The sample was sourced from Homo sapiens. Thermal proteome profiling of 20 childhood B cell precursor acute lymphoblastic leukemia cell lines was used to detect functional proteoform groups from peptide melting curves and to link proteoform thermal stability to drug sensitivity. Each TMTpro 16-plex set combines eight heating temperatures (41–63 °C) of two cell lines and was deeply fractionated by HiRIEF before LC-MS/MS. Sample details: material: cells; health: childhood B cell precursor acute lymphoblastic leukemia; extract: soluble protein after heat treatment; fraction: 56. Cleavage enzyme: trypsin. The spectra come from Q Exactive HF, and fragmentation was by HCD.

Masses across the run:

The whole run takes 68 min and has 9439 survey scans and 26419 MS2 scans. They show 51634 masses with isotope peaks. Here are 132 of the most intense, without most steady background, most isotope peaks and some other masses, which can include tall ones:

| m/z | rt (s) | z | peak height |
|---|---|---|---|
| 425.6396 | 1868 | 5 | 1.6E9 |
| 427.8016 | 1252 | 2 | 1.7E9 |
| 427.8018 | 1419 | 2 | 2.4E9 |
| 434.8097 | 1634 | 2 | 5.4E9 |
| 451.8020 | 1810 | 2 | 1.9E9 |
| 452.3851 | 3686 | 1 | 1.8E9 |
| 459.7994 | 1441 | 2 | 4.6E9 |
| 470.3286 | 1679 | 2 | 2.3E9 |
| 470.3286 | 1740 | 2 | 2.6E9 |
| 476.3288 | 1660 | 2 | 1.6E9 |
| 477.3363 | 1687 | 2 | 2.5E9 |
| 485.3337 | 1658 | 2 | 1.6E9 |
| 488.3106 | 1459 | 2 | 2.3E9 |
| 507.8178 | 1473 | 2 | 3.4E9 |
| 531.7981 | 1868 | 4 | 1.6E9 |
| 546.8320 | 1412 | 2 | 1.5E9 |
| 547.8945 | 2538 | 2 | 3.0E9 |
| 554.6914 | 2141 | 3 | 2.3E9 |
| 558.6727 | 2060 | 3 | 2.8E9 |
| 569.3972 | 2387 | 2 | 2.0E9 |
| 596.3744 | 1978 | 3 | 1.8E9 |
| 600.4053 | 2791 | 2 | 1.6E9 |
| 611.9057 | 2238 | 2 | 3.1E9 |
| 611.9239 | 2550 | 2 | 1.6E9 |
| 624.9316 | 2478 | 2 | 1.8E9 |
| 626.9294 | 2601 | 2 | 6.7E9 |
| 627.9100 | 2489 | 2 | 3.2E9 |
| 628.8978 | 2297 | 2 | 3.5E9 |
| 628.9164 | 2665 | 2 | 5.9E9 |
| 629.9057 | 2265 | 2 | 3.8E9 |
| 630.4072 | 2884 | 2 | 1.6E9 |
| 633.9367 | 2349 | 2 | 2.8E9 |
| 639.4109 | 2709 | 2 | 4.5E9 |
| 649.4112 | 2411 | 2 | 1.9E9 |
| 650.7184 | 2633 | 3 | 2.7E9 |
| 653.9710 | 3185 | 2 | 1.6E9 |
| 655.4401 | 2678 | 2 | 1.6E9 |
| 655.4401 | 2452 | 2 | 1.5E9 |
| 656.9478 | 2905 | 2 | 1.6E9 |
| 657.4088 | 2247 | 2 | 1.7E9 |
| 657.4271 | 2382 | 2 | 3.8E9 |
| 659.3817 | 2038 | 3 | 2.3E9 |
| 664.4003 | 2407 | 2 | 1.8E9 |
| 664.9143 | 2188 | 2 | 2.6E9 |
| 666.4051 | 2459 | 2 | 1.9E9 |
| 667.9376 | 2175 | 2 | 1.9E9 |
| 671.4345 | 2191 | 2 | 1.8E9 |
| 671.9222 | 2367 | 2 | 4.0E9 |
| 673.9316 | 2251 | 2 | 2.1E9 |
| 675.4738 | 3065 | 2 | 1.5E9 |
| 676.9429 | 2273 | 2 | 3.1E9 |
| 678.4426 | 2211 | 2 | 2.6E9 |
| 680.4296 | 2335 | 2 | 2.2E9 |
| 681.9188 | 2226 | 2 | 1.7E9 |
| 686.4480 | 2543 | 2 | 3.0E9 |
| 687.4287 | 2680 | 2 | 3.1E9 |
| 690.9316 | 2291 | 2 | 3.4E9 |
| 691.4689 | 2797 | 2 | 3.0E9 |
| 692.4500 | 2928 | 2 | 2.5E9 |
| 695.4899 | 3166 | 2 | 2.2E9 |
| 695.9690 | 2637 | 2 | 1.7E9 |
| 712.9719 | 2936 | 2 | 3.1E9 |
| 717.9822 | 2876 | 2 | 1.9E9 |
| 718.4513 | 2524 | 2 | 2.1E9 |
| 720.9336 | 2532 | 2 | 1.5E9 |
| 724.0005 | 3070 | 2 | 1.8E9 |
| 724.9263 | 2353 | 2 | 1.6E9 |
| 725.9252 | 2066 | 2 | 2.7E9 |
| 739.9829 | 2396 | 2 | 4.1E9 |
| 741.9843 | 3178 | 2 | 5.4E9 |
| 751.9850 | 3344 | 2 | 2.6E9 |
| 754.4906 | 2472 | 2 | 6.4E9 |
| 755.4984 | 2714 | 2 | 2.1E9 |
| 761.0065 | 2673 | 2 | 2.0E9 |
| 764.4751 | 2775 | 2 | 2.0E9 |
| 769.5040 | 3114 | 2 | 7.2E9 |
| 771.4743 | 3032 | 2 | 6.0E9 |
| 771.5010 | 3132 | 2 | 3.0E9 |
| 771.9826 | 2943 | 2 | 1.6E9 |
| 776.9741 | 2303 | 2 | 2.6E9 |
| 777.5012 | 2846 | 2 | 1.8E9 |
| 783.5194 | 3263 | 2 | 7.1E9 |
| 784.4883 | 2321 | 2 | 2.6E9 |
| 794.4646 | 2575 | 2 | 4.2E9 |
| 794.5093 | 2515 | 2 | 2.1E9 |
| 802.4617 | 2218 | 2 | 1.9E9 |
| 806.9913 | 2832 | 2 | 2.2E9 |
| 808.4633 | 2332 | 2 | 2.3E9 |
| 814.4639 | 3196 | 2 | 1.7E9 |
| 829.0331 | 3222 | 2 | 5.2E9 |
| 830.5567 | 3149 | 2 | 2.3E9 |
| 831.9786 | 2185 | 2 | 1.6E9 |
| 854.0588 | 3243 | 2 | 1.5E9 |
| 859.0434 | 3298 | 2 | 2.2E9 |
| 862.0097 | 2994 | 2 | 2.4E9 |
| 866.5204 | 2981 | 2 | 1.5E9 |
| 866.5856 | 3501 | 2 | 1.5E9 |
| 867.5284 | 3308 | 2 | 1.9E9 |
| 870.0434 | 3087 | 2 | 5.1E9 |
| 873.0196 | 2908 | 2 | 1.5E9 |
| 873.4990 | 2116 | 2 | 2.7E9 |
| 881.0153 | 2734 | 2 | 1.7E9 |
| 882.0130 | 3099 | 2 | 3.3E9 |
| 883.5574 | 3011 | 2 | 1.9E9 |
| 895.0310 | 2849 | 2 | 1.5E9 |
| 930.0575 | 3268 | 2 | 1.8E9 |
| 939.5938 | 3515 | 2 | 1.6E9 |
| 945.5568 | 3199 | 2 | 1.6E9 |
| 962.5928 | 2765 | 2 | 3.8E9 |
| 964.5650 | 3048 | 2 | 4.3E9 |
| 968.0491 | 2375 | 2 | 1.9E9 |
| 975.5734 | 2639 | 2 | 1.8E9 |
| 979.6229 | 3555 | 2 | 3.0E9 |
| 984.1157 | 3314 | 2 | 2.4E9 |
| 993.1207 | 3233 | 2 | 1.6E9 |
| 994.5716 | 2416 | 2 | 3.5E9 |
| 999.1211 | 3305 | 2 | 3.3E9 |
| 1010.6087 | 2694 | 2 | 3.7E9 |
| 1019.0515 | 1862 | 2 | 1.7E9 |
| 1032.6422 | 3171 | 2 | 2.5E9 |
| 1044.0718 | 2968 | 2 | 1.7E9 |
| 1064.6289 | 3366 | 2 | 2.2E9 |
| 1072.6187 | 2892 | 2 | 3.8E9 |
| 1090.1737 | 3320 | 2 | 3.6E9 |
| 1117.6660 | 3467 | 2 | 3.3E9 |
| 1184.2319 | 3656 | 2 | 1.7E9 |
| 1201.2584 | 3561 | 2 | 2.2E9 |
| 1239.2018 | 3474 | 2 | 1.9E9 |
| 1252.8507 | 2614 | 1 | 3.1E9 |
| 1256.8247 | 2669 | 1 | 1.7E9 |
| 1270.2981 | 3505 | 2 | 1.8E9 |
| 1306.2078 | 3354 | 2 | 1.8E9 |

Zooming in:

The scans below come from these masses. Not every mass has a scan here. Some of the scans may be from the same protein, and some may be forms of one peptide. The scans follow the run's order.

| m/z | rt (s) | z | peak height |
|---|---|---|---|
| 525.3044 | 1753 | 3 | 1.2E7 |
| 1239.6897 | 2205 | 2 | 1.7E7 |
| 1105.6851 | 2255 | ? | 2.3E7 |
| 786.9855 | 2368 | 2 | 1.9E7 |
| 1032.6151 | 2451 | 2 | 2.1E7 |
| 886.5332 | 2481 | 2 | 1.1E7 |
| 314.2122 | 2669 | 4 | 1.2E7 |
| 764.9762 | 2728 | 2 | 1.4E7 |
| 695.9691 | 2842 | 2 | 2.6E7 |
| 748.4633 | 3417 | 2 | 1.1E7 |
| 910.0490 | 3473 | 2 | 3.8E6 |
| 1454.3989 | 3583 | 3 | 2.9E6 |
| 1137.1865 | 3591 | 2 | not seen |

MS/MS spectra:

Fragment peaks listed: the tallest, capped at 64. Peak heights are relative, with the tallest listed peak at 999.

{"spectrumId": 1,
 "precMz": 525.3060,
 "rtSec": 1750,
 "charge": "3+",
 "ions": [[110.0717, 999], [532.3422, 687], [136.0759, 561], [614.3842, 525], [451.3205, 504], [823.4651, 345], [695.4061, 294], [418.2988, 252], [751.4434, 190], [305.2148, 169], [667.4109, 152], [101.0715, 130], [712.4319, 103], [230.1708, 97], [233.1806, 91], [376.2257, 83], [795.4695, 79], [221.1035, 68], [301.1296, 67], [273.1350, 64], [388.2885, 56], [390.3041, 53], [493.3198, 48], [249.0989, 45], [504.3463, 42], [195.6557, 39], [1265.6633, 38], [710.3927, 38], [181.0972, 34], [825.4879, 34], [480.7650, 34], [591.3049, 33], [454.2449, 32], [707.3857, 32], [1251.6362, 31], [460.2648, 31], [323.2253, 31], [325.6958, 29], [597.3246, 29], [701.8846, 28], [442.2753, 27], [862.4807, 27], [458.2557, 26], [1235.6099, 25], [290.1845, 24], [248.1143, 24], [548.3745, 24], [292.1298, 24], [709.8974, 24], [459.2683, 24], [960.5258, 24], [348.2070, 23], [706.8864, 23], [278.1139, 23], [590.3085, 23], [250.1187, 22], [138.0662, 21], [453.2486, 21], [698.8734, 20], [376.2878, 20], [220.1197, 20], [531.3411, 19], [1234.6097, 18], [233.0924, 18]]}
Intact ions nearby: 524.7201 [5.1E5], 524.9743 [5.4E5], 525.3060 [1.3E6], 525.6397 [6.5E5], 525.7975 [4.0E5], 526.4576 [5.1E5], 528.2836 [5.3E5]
Suggested sequence: (tmtpro)-LNYQHYK(tmtpro), 99%
Source protein: Heterogeneous nuclear ribonucleoprotein K (HNRNPK, P61978)
Peak labels: {"immonium Q": 101.0715, "immonium H": 110.0717, "immonium Y": 136.0759, "int NY-CO": 250.1187, "int HY-CO": 273.1350, "int NY": 278.1139, "int YQ": 292.1298, "int HY": 301.1296, "whole tag": 305.2148, "y3++": 376.2257, "a1": 390.3041, "b1": 418.2988, "y1": 451.3205, "b5++": 480.7650, "a2": 504.3463, "b2": 532.3422, "y2": 614.3842, "a3": 667.4109, "b3": 695.4061, "y3": 751.4434, "a4": 795.4695, "b4": 823.4651, "y4-NH3": 862.4807, "b5": 960.5258}

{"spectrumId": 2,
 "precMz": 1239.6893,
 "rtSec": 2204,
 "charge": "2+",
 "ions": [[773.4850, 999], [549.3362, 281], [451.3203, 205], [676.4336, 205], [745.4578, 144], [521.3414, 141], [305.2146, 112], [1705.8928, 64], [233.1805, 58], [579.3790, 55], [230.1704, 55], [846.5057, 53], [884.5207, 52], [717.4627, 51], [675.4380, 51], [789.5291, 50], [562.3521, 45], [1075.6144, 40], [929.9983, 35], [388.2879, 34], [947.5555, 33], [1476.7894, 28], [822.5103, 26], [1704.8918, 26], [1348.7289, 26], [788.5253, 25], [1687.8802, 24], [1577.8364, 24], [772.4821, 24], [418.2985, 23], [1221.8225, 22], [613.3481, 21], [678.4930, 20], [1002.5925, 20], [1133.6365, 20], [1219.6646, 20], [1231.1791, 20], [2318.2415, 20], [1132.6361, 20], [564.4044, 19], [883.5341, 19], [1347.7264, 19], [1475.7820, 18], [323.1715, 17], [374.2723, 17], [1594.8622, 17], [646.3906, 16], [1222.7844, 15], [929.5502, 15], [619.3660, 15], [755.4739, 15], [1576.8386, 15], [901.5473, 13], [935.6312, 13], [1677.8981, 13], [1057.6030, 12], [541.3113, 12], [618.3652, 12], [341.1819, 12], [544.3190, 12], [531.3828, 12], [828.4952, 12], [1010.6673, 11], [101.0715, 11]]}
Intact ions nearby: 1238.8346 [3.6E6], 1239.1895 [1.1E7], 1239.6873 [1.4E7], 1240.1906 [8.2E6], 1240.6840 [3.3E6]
Suggested sequence: (tmtpro)-PFPVTTQGSQQTQPPQK(tmtpro) with an M+1 precursor, 99%
Source protein: Poly(A) polymerase alpha (PAPOLA, P51003)
Peak labels: {"immonium Q": 101.0715, "whole tag": 305.2146, "int QPP": 323.1715, "a1": 374.2723, "y1": 451.3203, "a2": 521.3414, "b2": 549.3362, "y2-NH3": 562.3521, "y2": 579.3790, "b3": 646.3906, "y3": 676.4336, "a4": 717.4627, "b4": 745.4578, "y4-H2O": 755.4739, "y4": 773.4850, "b5-H2O": 828.4952, "b5": 846.5057, "y5-NH3": 884.5207, "y5": 901.5473, "b6-H2O": 929.5502, "b6": 947.5555, "y6": 1002.5925, "b7-H2O": 1057.6030, "b7": 1075.6144, "b8": 1132.6361, "b8 isotope": 1133.6365, "b9": 1219.6646, "b10": 1347.7264, "b10 isotope": 1348.7289, "b11": 1475.7820, "b11 isotope": 1476.7894, "b12": 1576.8386, "b12 isotope": 1577.8364, "b13": 1704.8918, "b13 isotope": 1705.8928}

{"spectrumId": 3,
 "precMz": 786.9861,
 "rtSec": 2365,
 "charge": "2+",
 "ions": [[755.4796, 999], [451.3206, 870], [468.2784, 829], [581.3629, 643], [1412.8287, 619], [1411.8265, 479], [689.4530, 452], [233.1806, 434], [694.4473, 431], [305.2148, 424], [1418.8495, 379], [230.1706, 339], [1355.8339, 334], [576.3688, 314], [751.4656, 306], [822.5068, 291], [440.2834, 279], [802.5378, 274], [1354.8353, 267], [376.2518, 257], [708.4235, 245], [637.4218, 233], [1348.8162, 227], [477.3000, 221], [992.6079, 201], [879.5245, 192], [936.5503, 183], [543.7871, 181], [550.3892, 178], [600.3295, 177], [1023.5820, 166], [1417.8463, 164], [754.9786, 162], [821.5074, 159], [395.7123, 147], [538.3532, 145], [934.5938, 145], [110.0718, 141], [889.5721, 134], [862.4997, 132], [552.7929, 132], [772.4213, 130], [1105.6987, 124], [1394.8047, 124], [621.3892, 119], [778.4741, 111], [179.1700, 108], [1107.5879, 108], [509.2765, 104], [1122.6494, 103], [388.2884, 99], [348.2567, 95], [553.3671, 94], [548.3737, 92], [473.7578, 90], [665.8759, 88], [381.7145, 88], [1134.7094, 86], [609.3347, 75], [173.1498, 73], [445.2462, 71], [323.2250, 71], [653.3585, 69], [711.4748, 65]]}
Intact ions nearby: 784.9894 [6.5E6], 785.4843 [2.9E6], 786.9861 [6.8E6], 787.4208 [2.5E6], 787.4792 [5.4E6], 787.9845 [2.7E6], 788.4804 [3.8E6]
Suggested sequence: (tmtpro)-YLLQNSVK(tmtpro), 99%
Source protein: Heterogeneous nuclear ribonucleoprotein K (HNRNPK, P61978)
Peak labels: {"whole tag": 305.2148, "a1": 440.2834, "y1": 451.3206, "b1": 468.2784, "y2": 550.3892, "a2": 553.3671, "b2": 581.3629, "y3": 637.4218, "b3": 694.4473, "y4": 751.4656, "prec-NH3++": 778.4741, "b4": 822.5068, "y5-NH3": 862.4997, "y5": 879.5245, "b5": 936.5503, "y6": 992.6079, "b6": 1023.5820, "y7": 1105.6987, "b7": 1122.6494}

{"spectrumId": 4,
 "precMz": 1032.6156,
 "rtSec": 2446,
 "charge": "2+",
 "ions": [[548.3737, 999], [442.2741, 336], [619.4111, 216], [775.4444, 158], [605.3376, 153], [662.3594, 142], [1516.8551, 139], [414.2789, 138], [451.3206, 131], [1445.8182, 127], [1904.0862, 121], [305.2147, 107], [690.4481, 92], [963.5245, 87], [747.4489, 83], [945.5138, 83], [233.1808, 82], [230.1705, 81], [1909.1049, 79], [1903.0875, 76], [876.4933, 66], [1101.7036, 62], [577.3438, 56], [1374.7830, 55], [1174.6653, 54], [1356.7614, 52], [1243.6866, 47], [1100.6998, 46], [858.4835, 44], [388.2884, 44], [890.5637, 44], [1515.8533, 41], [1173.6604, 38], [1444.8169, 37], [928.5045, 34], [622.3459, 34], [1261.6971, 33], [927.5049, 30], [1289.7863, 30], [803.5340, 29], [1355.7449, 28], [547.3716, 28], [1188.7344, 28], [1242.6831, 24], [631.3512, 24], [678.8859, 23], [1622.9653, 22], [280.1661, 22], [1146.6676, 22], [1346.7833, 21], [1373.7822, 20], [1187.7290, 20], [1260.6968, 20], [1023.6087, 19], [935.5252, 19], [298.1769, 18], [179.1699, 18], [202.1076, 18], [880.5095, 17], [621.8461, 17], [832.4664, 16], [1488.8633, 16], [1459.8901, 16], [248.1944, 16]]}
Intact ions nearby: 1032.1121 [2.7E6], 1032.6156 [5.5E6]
Suggested sequence: (tmtpro)-HYGITSPISLAAPK(tmtpro) with an M+1 precursor, 99%
Source protein: Poly(A) polymerase alpha (PAPOLA, P51003)
Peak labels: {"int SPI-H2O": 280.1661, "int SPI": 298.1769, "whole tag": 305.2147, "a1": 414.2789, "b1": 442.2741, "y1": 451.3206, "y2": 548.3737, "a2": 577.3438, "b2": 605.3376, "y3": 619.4111, "b9-H2O++": 621.8461, "b9-H2O++ isotope": 622.3459, "b3": 662.3594, "y4": 690.4481, "a4": 747.4489, "b4": 775.4444, "y5": 803.5340, "b5-H2O": 858.4835, "b5": 876.4933, "y6": 890.5637, "a6": 935.5252, "b6-H2O": 945.5138, "b6": 963.5245, "prec-NH3++": 1023.6087, "y8": 1100.6998, "y8 isotope": 1101.7036, "b8": 1173.6604, "b8 isotope": 1174.6653, "y9": 1187.7290, "y9 isotope": 1188.7344, "b9-H2O": 1242.6831, "b9-H2O isotope": 1243.6866, "b9": 1260.6968, "b9 isotope": 1261.6971, "b10": 1373.7822, "b10 isotope": 1374.7830, "b11": 1444.8169, "b11 isotope": 1445.8182, "b12": 1515.8533, "b12 isotope": 1516.8551}

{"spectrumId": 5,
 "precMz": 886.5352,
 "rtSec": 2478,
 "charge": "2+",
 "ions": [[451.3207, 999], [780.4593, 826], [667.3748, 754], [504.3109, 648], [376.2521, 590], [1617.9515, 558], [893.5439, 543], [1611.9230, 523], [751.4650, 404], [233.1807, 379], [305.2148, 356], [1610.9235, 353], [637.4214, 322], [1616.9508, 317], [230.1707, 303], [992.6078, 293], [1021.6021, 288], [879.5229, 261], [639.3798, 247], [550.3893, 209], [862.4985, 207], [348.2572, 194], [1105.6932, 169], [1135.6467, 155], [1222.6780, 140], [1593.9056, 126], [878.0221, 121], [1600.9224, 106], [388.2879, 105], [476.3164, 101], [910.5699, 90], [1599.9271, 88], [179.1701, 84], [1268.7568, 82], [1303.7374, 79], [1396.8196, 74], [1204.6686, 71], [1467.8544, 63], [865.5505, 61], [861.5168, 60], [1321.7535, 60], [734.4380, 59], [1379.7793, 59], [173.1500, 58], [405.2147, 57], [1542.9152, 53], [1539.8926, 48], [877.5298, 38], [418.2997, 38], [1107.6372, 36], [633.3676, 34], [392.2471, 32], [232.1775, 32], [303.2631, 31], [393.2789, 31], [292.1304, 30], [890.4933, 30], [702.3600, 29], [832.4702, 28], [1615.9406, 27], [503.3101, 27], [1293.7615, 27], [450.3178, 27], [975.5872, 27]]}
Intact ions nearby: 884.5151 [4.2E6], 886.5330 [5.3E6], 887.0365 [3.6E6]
Compared with scan 3, this peptide measures about 199.10 Da heavier. The peaks in common include scan 3's y1, y2, y3, y4, y5, y6 and y7. Moved by the same mass: that scan's b1 to 667.3748 (b3 here), b2 to 780.4593 (b4 here), b3 to 893.5439 (b5 here), b4 to 1021.6021 (b6 here), b5 to 1135.6467 (b7 here).
Suggested sequence: (tmtpro)-AQYLLQNSVK(tmtpro), 99%
Source protein: Heterogeneous nuclear ribonucleoprotein K (HNRNPK, P61978)
Peak labels: {"int QY": 292.1304, "whole tag": 305.2148, "a1": 348.2572, "b1": 376.2521, "int QYL": 405.2147, "y1": 451.3207, "a2": 476.3164, "b2": 504.3109, "y2": 550.3893, "y3": 637.4214, "a3": 639.3798, "b3": 667.3748, "y4-NH3": 734.4380, "y4": 751.4650, "b4": 780.4593, "y5-H2O": 861.5168, "y5-NH3": 862.4985, "a5": 865.5505, "prec-H2O++": 877.5298, "prec-NH3++": 878.0221, "y5": 879.5229, "b5": 893.5439, "y6-NH3": 975.5872, "y6": 992.6078, "b6": 1021.6021, "y7": 1105.6932, "b7": 1135.6467, "b8-H2O": 1204.6686, "b8": 1222.6780, "y8": 1268.7568, "b9-H2O": 1303.7374, "b9": 1321.7535, "y9-NH3": 1379.7793, "y9": 1396.8196}

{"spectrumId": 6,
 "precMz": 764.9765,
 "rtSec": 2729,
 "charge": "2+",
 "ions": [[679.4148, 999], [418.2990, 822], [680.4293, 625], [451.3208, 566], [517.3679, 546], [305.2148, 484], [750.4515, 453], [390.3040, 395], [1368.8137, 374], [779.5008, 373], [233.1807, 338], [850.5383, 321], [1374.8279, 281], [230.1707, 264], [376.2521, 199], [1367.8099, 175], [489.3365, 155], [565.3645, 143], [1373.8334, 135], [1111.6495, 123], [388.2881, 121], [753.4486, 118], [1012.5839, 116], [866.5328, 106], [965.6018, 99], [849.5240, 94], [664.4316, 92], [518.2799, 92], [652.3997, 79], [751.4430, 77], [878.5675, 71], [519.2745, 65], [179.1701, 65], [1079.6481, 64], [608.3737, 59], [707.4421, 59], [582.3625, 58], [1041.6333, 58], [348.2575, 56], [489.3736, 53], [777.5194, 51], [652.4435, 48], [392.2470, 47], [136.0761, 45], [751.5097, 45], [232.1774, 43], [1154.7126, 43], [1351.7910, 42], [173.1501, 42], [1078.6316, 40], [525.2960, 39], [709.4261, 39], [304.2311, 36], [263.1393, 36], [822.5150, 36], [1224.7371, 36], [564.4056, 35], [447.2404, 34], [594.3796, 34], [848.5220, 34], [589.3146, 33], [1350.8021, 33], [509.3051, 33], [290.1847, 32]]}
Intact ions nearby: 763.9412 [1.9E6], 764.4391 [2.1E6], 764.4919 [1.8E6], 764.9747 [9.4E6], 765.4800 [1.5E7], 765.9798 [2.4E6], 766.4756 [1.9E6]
Suggested sequence: (tmtpro)-IVYVAPMK(tmtpro), 99%
Source protein: Activating signal cointegrator 1 complex subunit 3 (ASCC3, Q8N3C0)
Peak labels: {"immonium Y": 136.0761, "int VY": 263.1393, "whole tag": 305.2148, "a1": 390.3040, "b1": 418.2990, "y1": 451.3208, "a2": 489.3736, "b2": 517.3679, "y2": 582.3625, "y3": 679.4148, "b3": 680.4293, "y4": 750.4515, "a4": 751.5097, "b4": 779.5008, "y5": 849.5240, "b5": 850.5383, "y6": 1012.5839, "b7": 1078.6316, "y7": 1111.6495}

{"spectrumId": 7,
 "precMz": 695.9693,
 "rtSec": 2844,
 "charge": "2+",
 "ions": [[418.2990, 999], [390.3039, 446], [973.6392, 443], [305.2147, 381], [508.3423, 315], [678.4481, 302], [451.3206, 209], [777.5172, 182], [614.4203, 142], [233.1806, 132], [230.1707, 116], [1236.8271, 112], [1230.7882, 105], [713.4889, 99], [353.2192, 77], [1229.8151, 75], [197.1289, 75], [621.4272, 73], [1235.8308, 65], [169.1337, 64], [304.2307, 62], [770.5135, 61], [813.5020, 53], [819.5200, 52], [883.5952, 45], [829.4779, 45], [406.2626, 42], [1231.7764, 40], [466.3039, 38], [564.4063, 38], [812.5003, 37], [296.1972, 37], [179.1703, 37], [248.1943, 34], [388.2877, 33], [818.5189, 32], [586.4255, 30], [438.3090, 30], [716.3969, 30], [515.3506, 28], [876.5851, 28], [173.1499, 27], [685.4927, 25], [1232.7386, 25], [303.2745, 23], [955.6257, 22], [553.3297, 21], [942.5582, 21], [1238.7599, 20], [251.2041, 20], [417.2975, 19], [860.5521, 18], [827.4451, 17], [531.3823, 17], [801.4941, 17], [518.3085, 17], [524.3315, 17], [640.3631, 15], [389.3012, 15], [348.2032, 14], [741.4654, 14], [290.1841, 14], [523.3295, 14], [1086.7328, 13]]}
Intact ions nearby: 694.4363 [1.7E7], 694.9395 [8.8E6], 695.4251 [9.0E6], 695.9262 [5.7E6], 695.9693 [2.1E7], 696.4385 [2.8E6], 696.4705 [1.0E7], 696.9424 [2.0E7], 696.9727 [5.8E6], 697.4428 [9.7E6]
Suggested sequence: (tmtpro)-LPVVGIGK(tmtpro), 99%
Source protein: tRNA:m(4)X modification enzyme TRM13 homolog (TRMT13, Q9NUP7)
Peak labels: {"int PV-CO": 169.1337, "int PV": 197.1289, "int PVV": 296.1972, "whole tag": 305.2147, "int PVVG": 353.2192, "a1": 390.3039, "b1": 418.2990, "y1": 451.3206, "int PVVGI": 466.3039, "y2": 508.3423, "b2": 515.3506, "a3": 586.4255, "b3": 614.4203, "y3": 621.4272, "y4": 678.4481, "a4": 685.4927, "b4": 713.4889, "b5": 770.5135, "y5": 777.5172, "y6": 876.5851, "b6": 883.5952, "y7": 973.6392}

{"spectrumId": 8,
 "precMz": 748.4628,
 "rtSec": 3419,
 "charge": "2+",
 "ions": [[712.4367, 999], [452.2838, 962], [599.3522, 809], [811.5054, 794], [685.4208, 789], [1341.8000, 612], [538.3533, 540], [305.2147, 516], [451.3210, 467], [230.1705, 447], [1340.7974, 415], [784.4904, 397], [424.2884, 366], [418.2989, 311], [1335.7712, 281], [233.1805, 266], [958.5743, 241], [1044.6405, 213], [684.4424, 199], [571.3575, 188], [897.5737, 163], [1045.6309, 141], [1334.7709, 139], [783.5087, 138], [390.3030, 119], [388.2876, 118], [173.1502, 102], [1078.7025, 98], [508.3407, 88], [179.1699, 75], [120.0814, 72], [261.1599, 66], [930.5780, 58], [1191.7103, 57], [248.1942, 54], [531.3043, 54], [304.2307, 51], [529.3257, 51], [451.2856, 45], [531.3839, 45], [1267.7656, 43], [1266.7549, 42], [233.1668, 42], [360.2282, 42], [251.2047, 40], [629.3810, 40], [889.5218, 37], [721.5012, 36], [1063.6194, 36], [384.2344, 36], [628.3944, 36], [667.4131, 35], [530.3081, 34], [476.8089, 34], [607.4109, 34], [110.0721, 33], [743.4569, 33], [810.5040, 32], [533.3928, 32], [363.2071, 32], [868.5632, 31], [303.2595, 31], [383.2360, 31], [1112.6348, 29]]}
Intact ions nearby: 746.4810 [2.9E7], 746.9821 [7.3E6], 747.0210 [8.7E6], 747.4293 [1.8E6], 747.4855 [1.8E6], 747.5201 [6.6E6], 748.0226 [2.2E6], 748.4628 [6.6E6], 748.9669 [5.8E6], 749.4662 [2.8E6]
Suggested sequence: (tmtpro)-FFLVFSK(tmtpro), 99%
Source protein: Poly(A) polymerase alpha (PAPOLA, P51003) (or a close relative)
Peak labels: {"immonium F": 120.0814, "int FL-CO": 233.1668, "int FL": 261.1599, "whole tag": 305.2147, "int FLV": 360.2282, "y4-NH3++": 384.2344, "a1": 424.2884, "y1": 451.3210, "b1": 452.2838, "y2": 538.3533, "a2": 571.3575, "b2": 599.3522, "y3-H2O": 667.4131, "a3": 684.4424, "y3": 685.4208, "b3": 712.4367, "a4": 783.5087, "y4": 784.4904, "b4": 811.5054, "y5": 897.5737, "a5": 930.5780, "b5": 958.5743, "y6": 1044.6405}

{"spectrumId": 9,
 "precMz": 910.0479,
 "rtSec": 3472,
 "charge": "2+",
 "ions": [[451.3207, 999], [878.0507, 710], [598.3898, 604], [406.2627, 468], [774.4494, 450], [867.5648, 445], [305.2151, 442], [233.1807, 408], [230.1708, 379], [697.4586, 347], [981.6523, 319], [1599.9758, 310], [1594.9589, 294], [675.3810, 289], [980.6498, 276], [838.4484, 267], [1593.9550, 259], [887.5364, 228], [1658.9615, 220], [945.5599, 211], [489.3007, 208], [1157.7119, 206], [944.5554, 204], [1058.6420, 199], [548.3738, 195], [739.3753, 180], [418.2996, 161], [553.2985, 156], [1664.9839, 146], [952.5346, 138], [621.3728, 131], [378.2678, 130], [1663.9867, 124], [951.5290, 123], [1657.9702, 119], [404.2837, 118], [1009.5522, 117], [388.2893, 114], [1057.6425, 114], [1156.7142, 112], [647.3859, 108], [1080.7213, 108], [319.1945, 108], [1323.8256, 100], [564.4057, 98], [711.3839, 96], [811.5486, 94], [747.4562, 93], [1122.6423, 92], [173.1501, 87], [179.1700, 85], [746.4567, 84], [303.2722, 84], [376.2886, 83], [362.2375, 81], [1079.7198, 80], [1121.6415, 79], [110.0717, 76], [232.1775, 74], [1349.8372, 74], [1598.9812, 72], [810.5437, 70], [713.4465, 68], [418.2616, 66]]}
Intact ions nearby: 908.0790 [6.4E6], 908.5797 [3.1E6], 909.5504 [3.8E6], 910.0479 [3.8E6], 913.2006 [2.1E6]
Suggested sequence: (tmtpro)-TM(ox)WVIGLVFK(tmtpro) with an M+1 precursor, 99%
Source protein: Poly(A) polymerase alpha (PAPOLA, P51003)
Peak labels: {"whole tag": 305.2151, "a1": 378.2678, "b1": 406.2627, "y1": 451.3207, "b2-CH4SO": 489.3007, "b2": 553.2985, "y2": 598.3898, "b3-CH4SO": 675.3810, "y3": 697.4586, "a3": 711.3839, "b3": 739.3753, "b4-CH4SO": 774.4494, "y4": 810.5437, "y4 isotope": 811.5486, "b4": 838.4484, "y5": 867.5648, "b5-CH4SO": 887.5364, "b6-CH4SO": 944.5554, "b6-CH4SO isotope": 945.5599, "b5": 951.5290, "b5 isotope": 952.5346, "y6": 980.6498, "y6 isotope": 981.6523, "b7-CH4SO": 1057.6425, "b7-CH4SO isotope": 1058.6420, "y7": 1079.7198, "y7 isotope": 1080.7213, "b7": 1121.6415, "b7 isotope": 1122.6423, "b8-CH4SO": 1156.7142, "b8-CH4SO isotope": 1157.7119}

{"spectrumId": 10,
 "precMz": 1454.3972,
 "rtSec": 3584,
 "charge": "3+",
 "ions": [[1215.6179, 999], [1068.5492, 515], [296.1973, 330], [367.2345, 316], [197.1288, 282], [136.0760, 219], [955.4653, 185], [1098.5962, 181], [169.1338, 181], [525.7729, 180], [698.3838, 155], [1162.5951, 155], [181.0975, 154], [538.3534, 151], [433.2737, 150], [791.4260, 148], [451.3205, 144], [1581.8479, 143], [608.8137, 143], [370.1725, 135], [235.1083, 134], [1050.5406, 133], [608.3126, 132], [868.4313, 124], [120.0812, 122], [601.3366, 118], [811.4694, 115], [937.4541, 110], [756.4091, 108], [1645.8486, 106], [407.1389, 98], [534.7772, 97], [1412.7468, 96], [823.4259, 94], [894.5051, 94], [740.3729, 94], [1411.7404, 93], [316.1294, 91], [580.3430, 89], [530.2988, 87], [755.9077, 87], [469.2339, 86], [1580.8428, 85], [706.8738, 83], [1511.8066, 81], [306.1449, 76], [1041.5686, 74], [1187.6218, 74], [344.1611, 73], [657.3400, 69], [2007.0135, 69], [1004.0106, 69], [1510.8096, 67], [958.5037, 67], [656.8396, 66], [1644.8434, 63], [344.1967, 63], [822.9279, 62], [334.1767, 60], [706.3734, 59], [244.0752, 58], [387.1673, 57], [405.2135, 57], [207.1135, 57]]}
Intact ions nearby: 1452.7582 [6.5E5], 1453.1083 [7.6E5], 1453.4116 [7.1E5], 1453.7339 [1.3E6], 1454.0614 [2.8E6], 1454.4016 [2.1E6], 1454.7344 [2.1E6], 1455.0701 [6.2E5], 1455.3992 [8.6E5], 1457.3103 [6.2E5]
Suggested sequence: (tmtpro)-QFC(cam)QSLFPVVAYAYC(cam)TIPTYPSGQIGFM(ox)LC(cam)SK(tmtpro) with an M+3 precursor, 95%
Source protein: Spermidine synthase (SRM, P19623)
Peak labels: {"immonium F": 120.0812, "immonium Y": 136.0760, "int PV-CO": 169.1338, "int PV": 197.1288, "int AY-CO": 207.1135, "int AY": 235.1083, "int PVV": 296.1973, "int AYA": 306.1449, "int VAY": 334.1767, "int FPV": 344.1967, "int PVVA": 367.2345, "int PSGQ": 370.1725, "int VAYA": 405.2135, "b1": 433.2737, "y1": 451.3205, "int PVVAY": 530.2988, "y2": 538.3534, "b2": 580.3430, "int PVVAYA": 601.3366, "y3": 698.3838, "b3": 740.3729, "y4": 811.4694, "y12++": 822.9279, "y12++ isotope": 823.4259, "b4": 868.4313, "y5-CH4SO": 894.5051, "b5-H2O": 937.4541, "b5": 955.4653, "y5": 958.5037, "y6-CH4SO": 1041.5686, "b6-H2O": 1050.5406, "b6": 1068.5492, "y7-CH4SO": 1098.5962, "y7": 1162.5951, "a7": 1187.6218, "b7": 1215.6179, "b9": 1411.7404, "b9 isotope": 1412.7468, "b10": 1510.8096, "b10 isotope": 1511.8066, "y12-CH4SO": 1580.8428, "b11": 1581.8479, "y12": 1644.8434, "y12 isotope": 1645.8486}

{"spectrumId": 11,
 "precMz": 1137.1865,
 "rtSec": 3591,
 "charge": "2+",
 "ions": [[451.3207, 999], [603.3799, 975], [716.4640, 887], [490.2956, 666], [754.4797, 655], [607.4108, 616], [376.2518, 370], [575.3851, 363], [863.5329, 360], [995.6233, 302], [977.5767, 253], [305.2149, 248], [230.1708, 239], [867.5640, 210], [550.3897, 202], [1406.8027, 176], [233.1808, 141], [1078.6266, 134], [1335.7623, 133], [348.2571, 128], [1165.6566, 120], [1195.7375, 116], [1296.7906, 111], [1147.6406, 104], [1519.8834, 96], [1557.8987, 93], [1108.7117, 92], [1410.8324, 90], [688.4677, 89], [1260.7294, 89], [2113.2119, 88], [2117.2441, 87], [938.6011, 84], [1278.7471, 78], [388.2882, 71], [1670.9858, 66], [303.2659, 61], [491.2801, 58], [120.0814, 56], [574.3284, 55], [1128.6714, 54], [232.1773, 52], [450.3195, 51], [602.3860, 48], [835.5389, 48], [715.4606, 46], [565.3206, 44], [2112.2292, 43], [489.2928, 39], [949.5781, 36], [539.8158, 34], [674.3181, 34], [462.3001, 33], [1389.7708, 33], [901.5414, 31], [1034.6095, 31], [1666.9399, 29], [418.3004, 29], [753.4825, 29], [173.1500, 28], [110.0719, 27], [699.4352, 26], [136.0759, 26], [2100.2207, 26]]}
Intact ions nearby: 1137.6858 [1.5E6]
Suggested sequence: (tmtpro)-ANIIFNTSLGAIFGVK(tmtpro), 99%
Source protein: Sulfide:quinone oxidoreductase, mitochondrial (SQOR, Q9Y6N5)
Peak labels: {"immonium F": 120.0814, "whole tag": 305.2149, "a1": 348.2571, "b1": 376.2518, "y1": 451.3207, "a2": 462.3001, "b2": 490.2956, "y2": 550.3897, "a3": 575.3851, "b3": 603.3799, "y3": 607.4108, "a4": 688.4677, "b4-NH3": 699.4352, "b4": 716.4640, "y4": 754.4797, "a5": 835.5389, "b5": 863.5329, "y5": 867.5640, "y6": 938.6011, "a6": 949.5781, "b6": 977.5767, "y7": 995.6233, "b7": 1078.6266, "y8": 1108.7117, "prec-NH3++": 1128.6714, "b8-H2O": 1147.6406, "b8": 1165.6566, "y9": 1195.7375, "b9-H2O": 1260.7294, "b9": 1278.7471, "y10": 1296.7906, "b10": 1335.7623, "b11-NH3": 1389.7708, "b11": 1406.8027, "y11": 1410.8324, "b12": 1519.8834, "y12": 1557.8987, "b13": 1666.9399, "y13": 1670.9858}

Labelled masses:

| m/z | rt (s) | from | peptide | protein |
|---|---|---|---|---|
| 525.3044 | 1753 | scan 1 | (tmtpro)-LNYQHYK(tmtpro) | HNRNPK |
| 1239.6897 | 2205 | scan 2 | (tmtpro)-PFPVTTQGSQQTQPPQK(tmtpro) with an M+1 precursor | PAPOLA |
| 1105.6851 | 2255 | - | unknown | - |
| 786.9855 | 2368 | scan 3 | (tmtpro)-YLLQNSVK(tmtpro) | HNRNPK |
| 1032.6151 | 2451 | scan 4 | (tmtpro)-HYGITSPISLAAPK(tmtpro) with an M+1 precursor | PAPOLA |
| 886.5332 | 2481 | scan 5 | (tmtpro)-AQYLLQNSVK(tmtpro) | HNRNPK |
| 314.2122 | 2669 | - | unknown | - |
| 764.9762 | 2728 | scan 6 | (tmtpro)-IVYVAPMK(tmtpro) | ASCC3 |
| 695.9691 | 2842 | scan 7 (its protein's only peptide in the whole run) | (tmtpro)-LPVVGIGK(tmtpro) | TRMT13 (rests on one peptide) |
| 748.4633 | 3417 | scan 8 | (tmtpro)-FFLVFSK(tmtpro) | PAPOLA (or a close relative) |
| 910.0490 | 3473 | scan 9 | (tmtpro)-TM(ox)WVIGLVFK(tmtpro) with an M+1 precursor | PAPOLA |
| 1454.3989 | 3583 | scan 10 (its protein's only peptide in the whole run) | (tmtpro)-QFC(cam)QSLFPVVAYAYC(cam)TIPTYPSGQIGFM(ox)LC(cam)SK(tmtpro) with an M+3 precursor | SRM (rests on one peptide) |
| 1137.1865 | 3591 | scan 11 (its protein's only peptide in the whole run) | (tmtpro)-ANIIFNTSLGAIFGVK(tmtpro) | SQOR (rests on one peptide) |

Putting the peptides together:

- Scans 1, 3 and 5: 3 peptides of Heterogeneous nuclear ribonucleoprotein K (HNRNPK, P61978). These scans cover residues 133-139 and 447-456 of its 463 residues.
- Scans 2, 4, 8 and 9: 4 peptides of Poly(A) polymerase alpha (PAPOLA, P51003). These scans cover residues 2-32, 272-278 and 435-444 of its 745 residues. 1 of the peptides could also come from a close relative.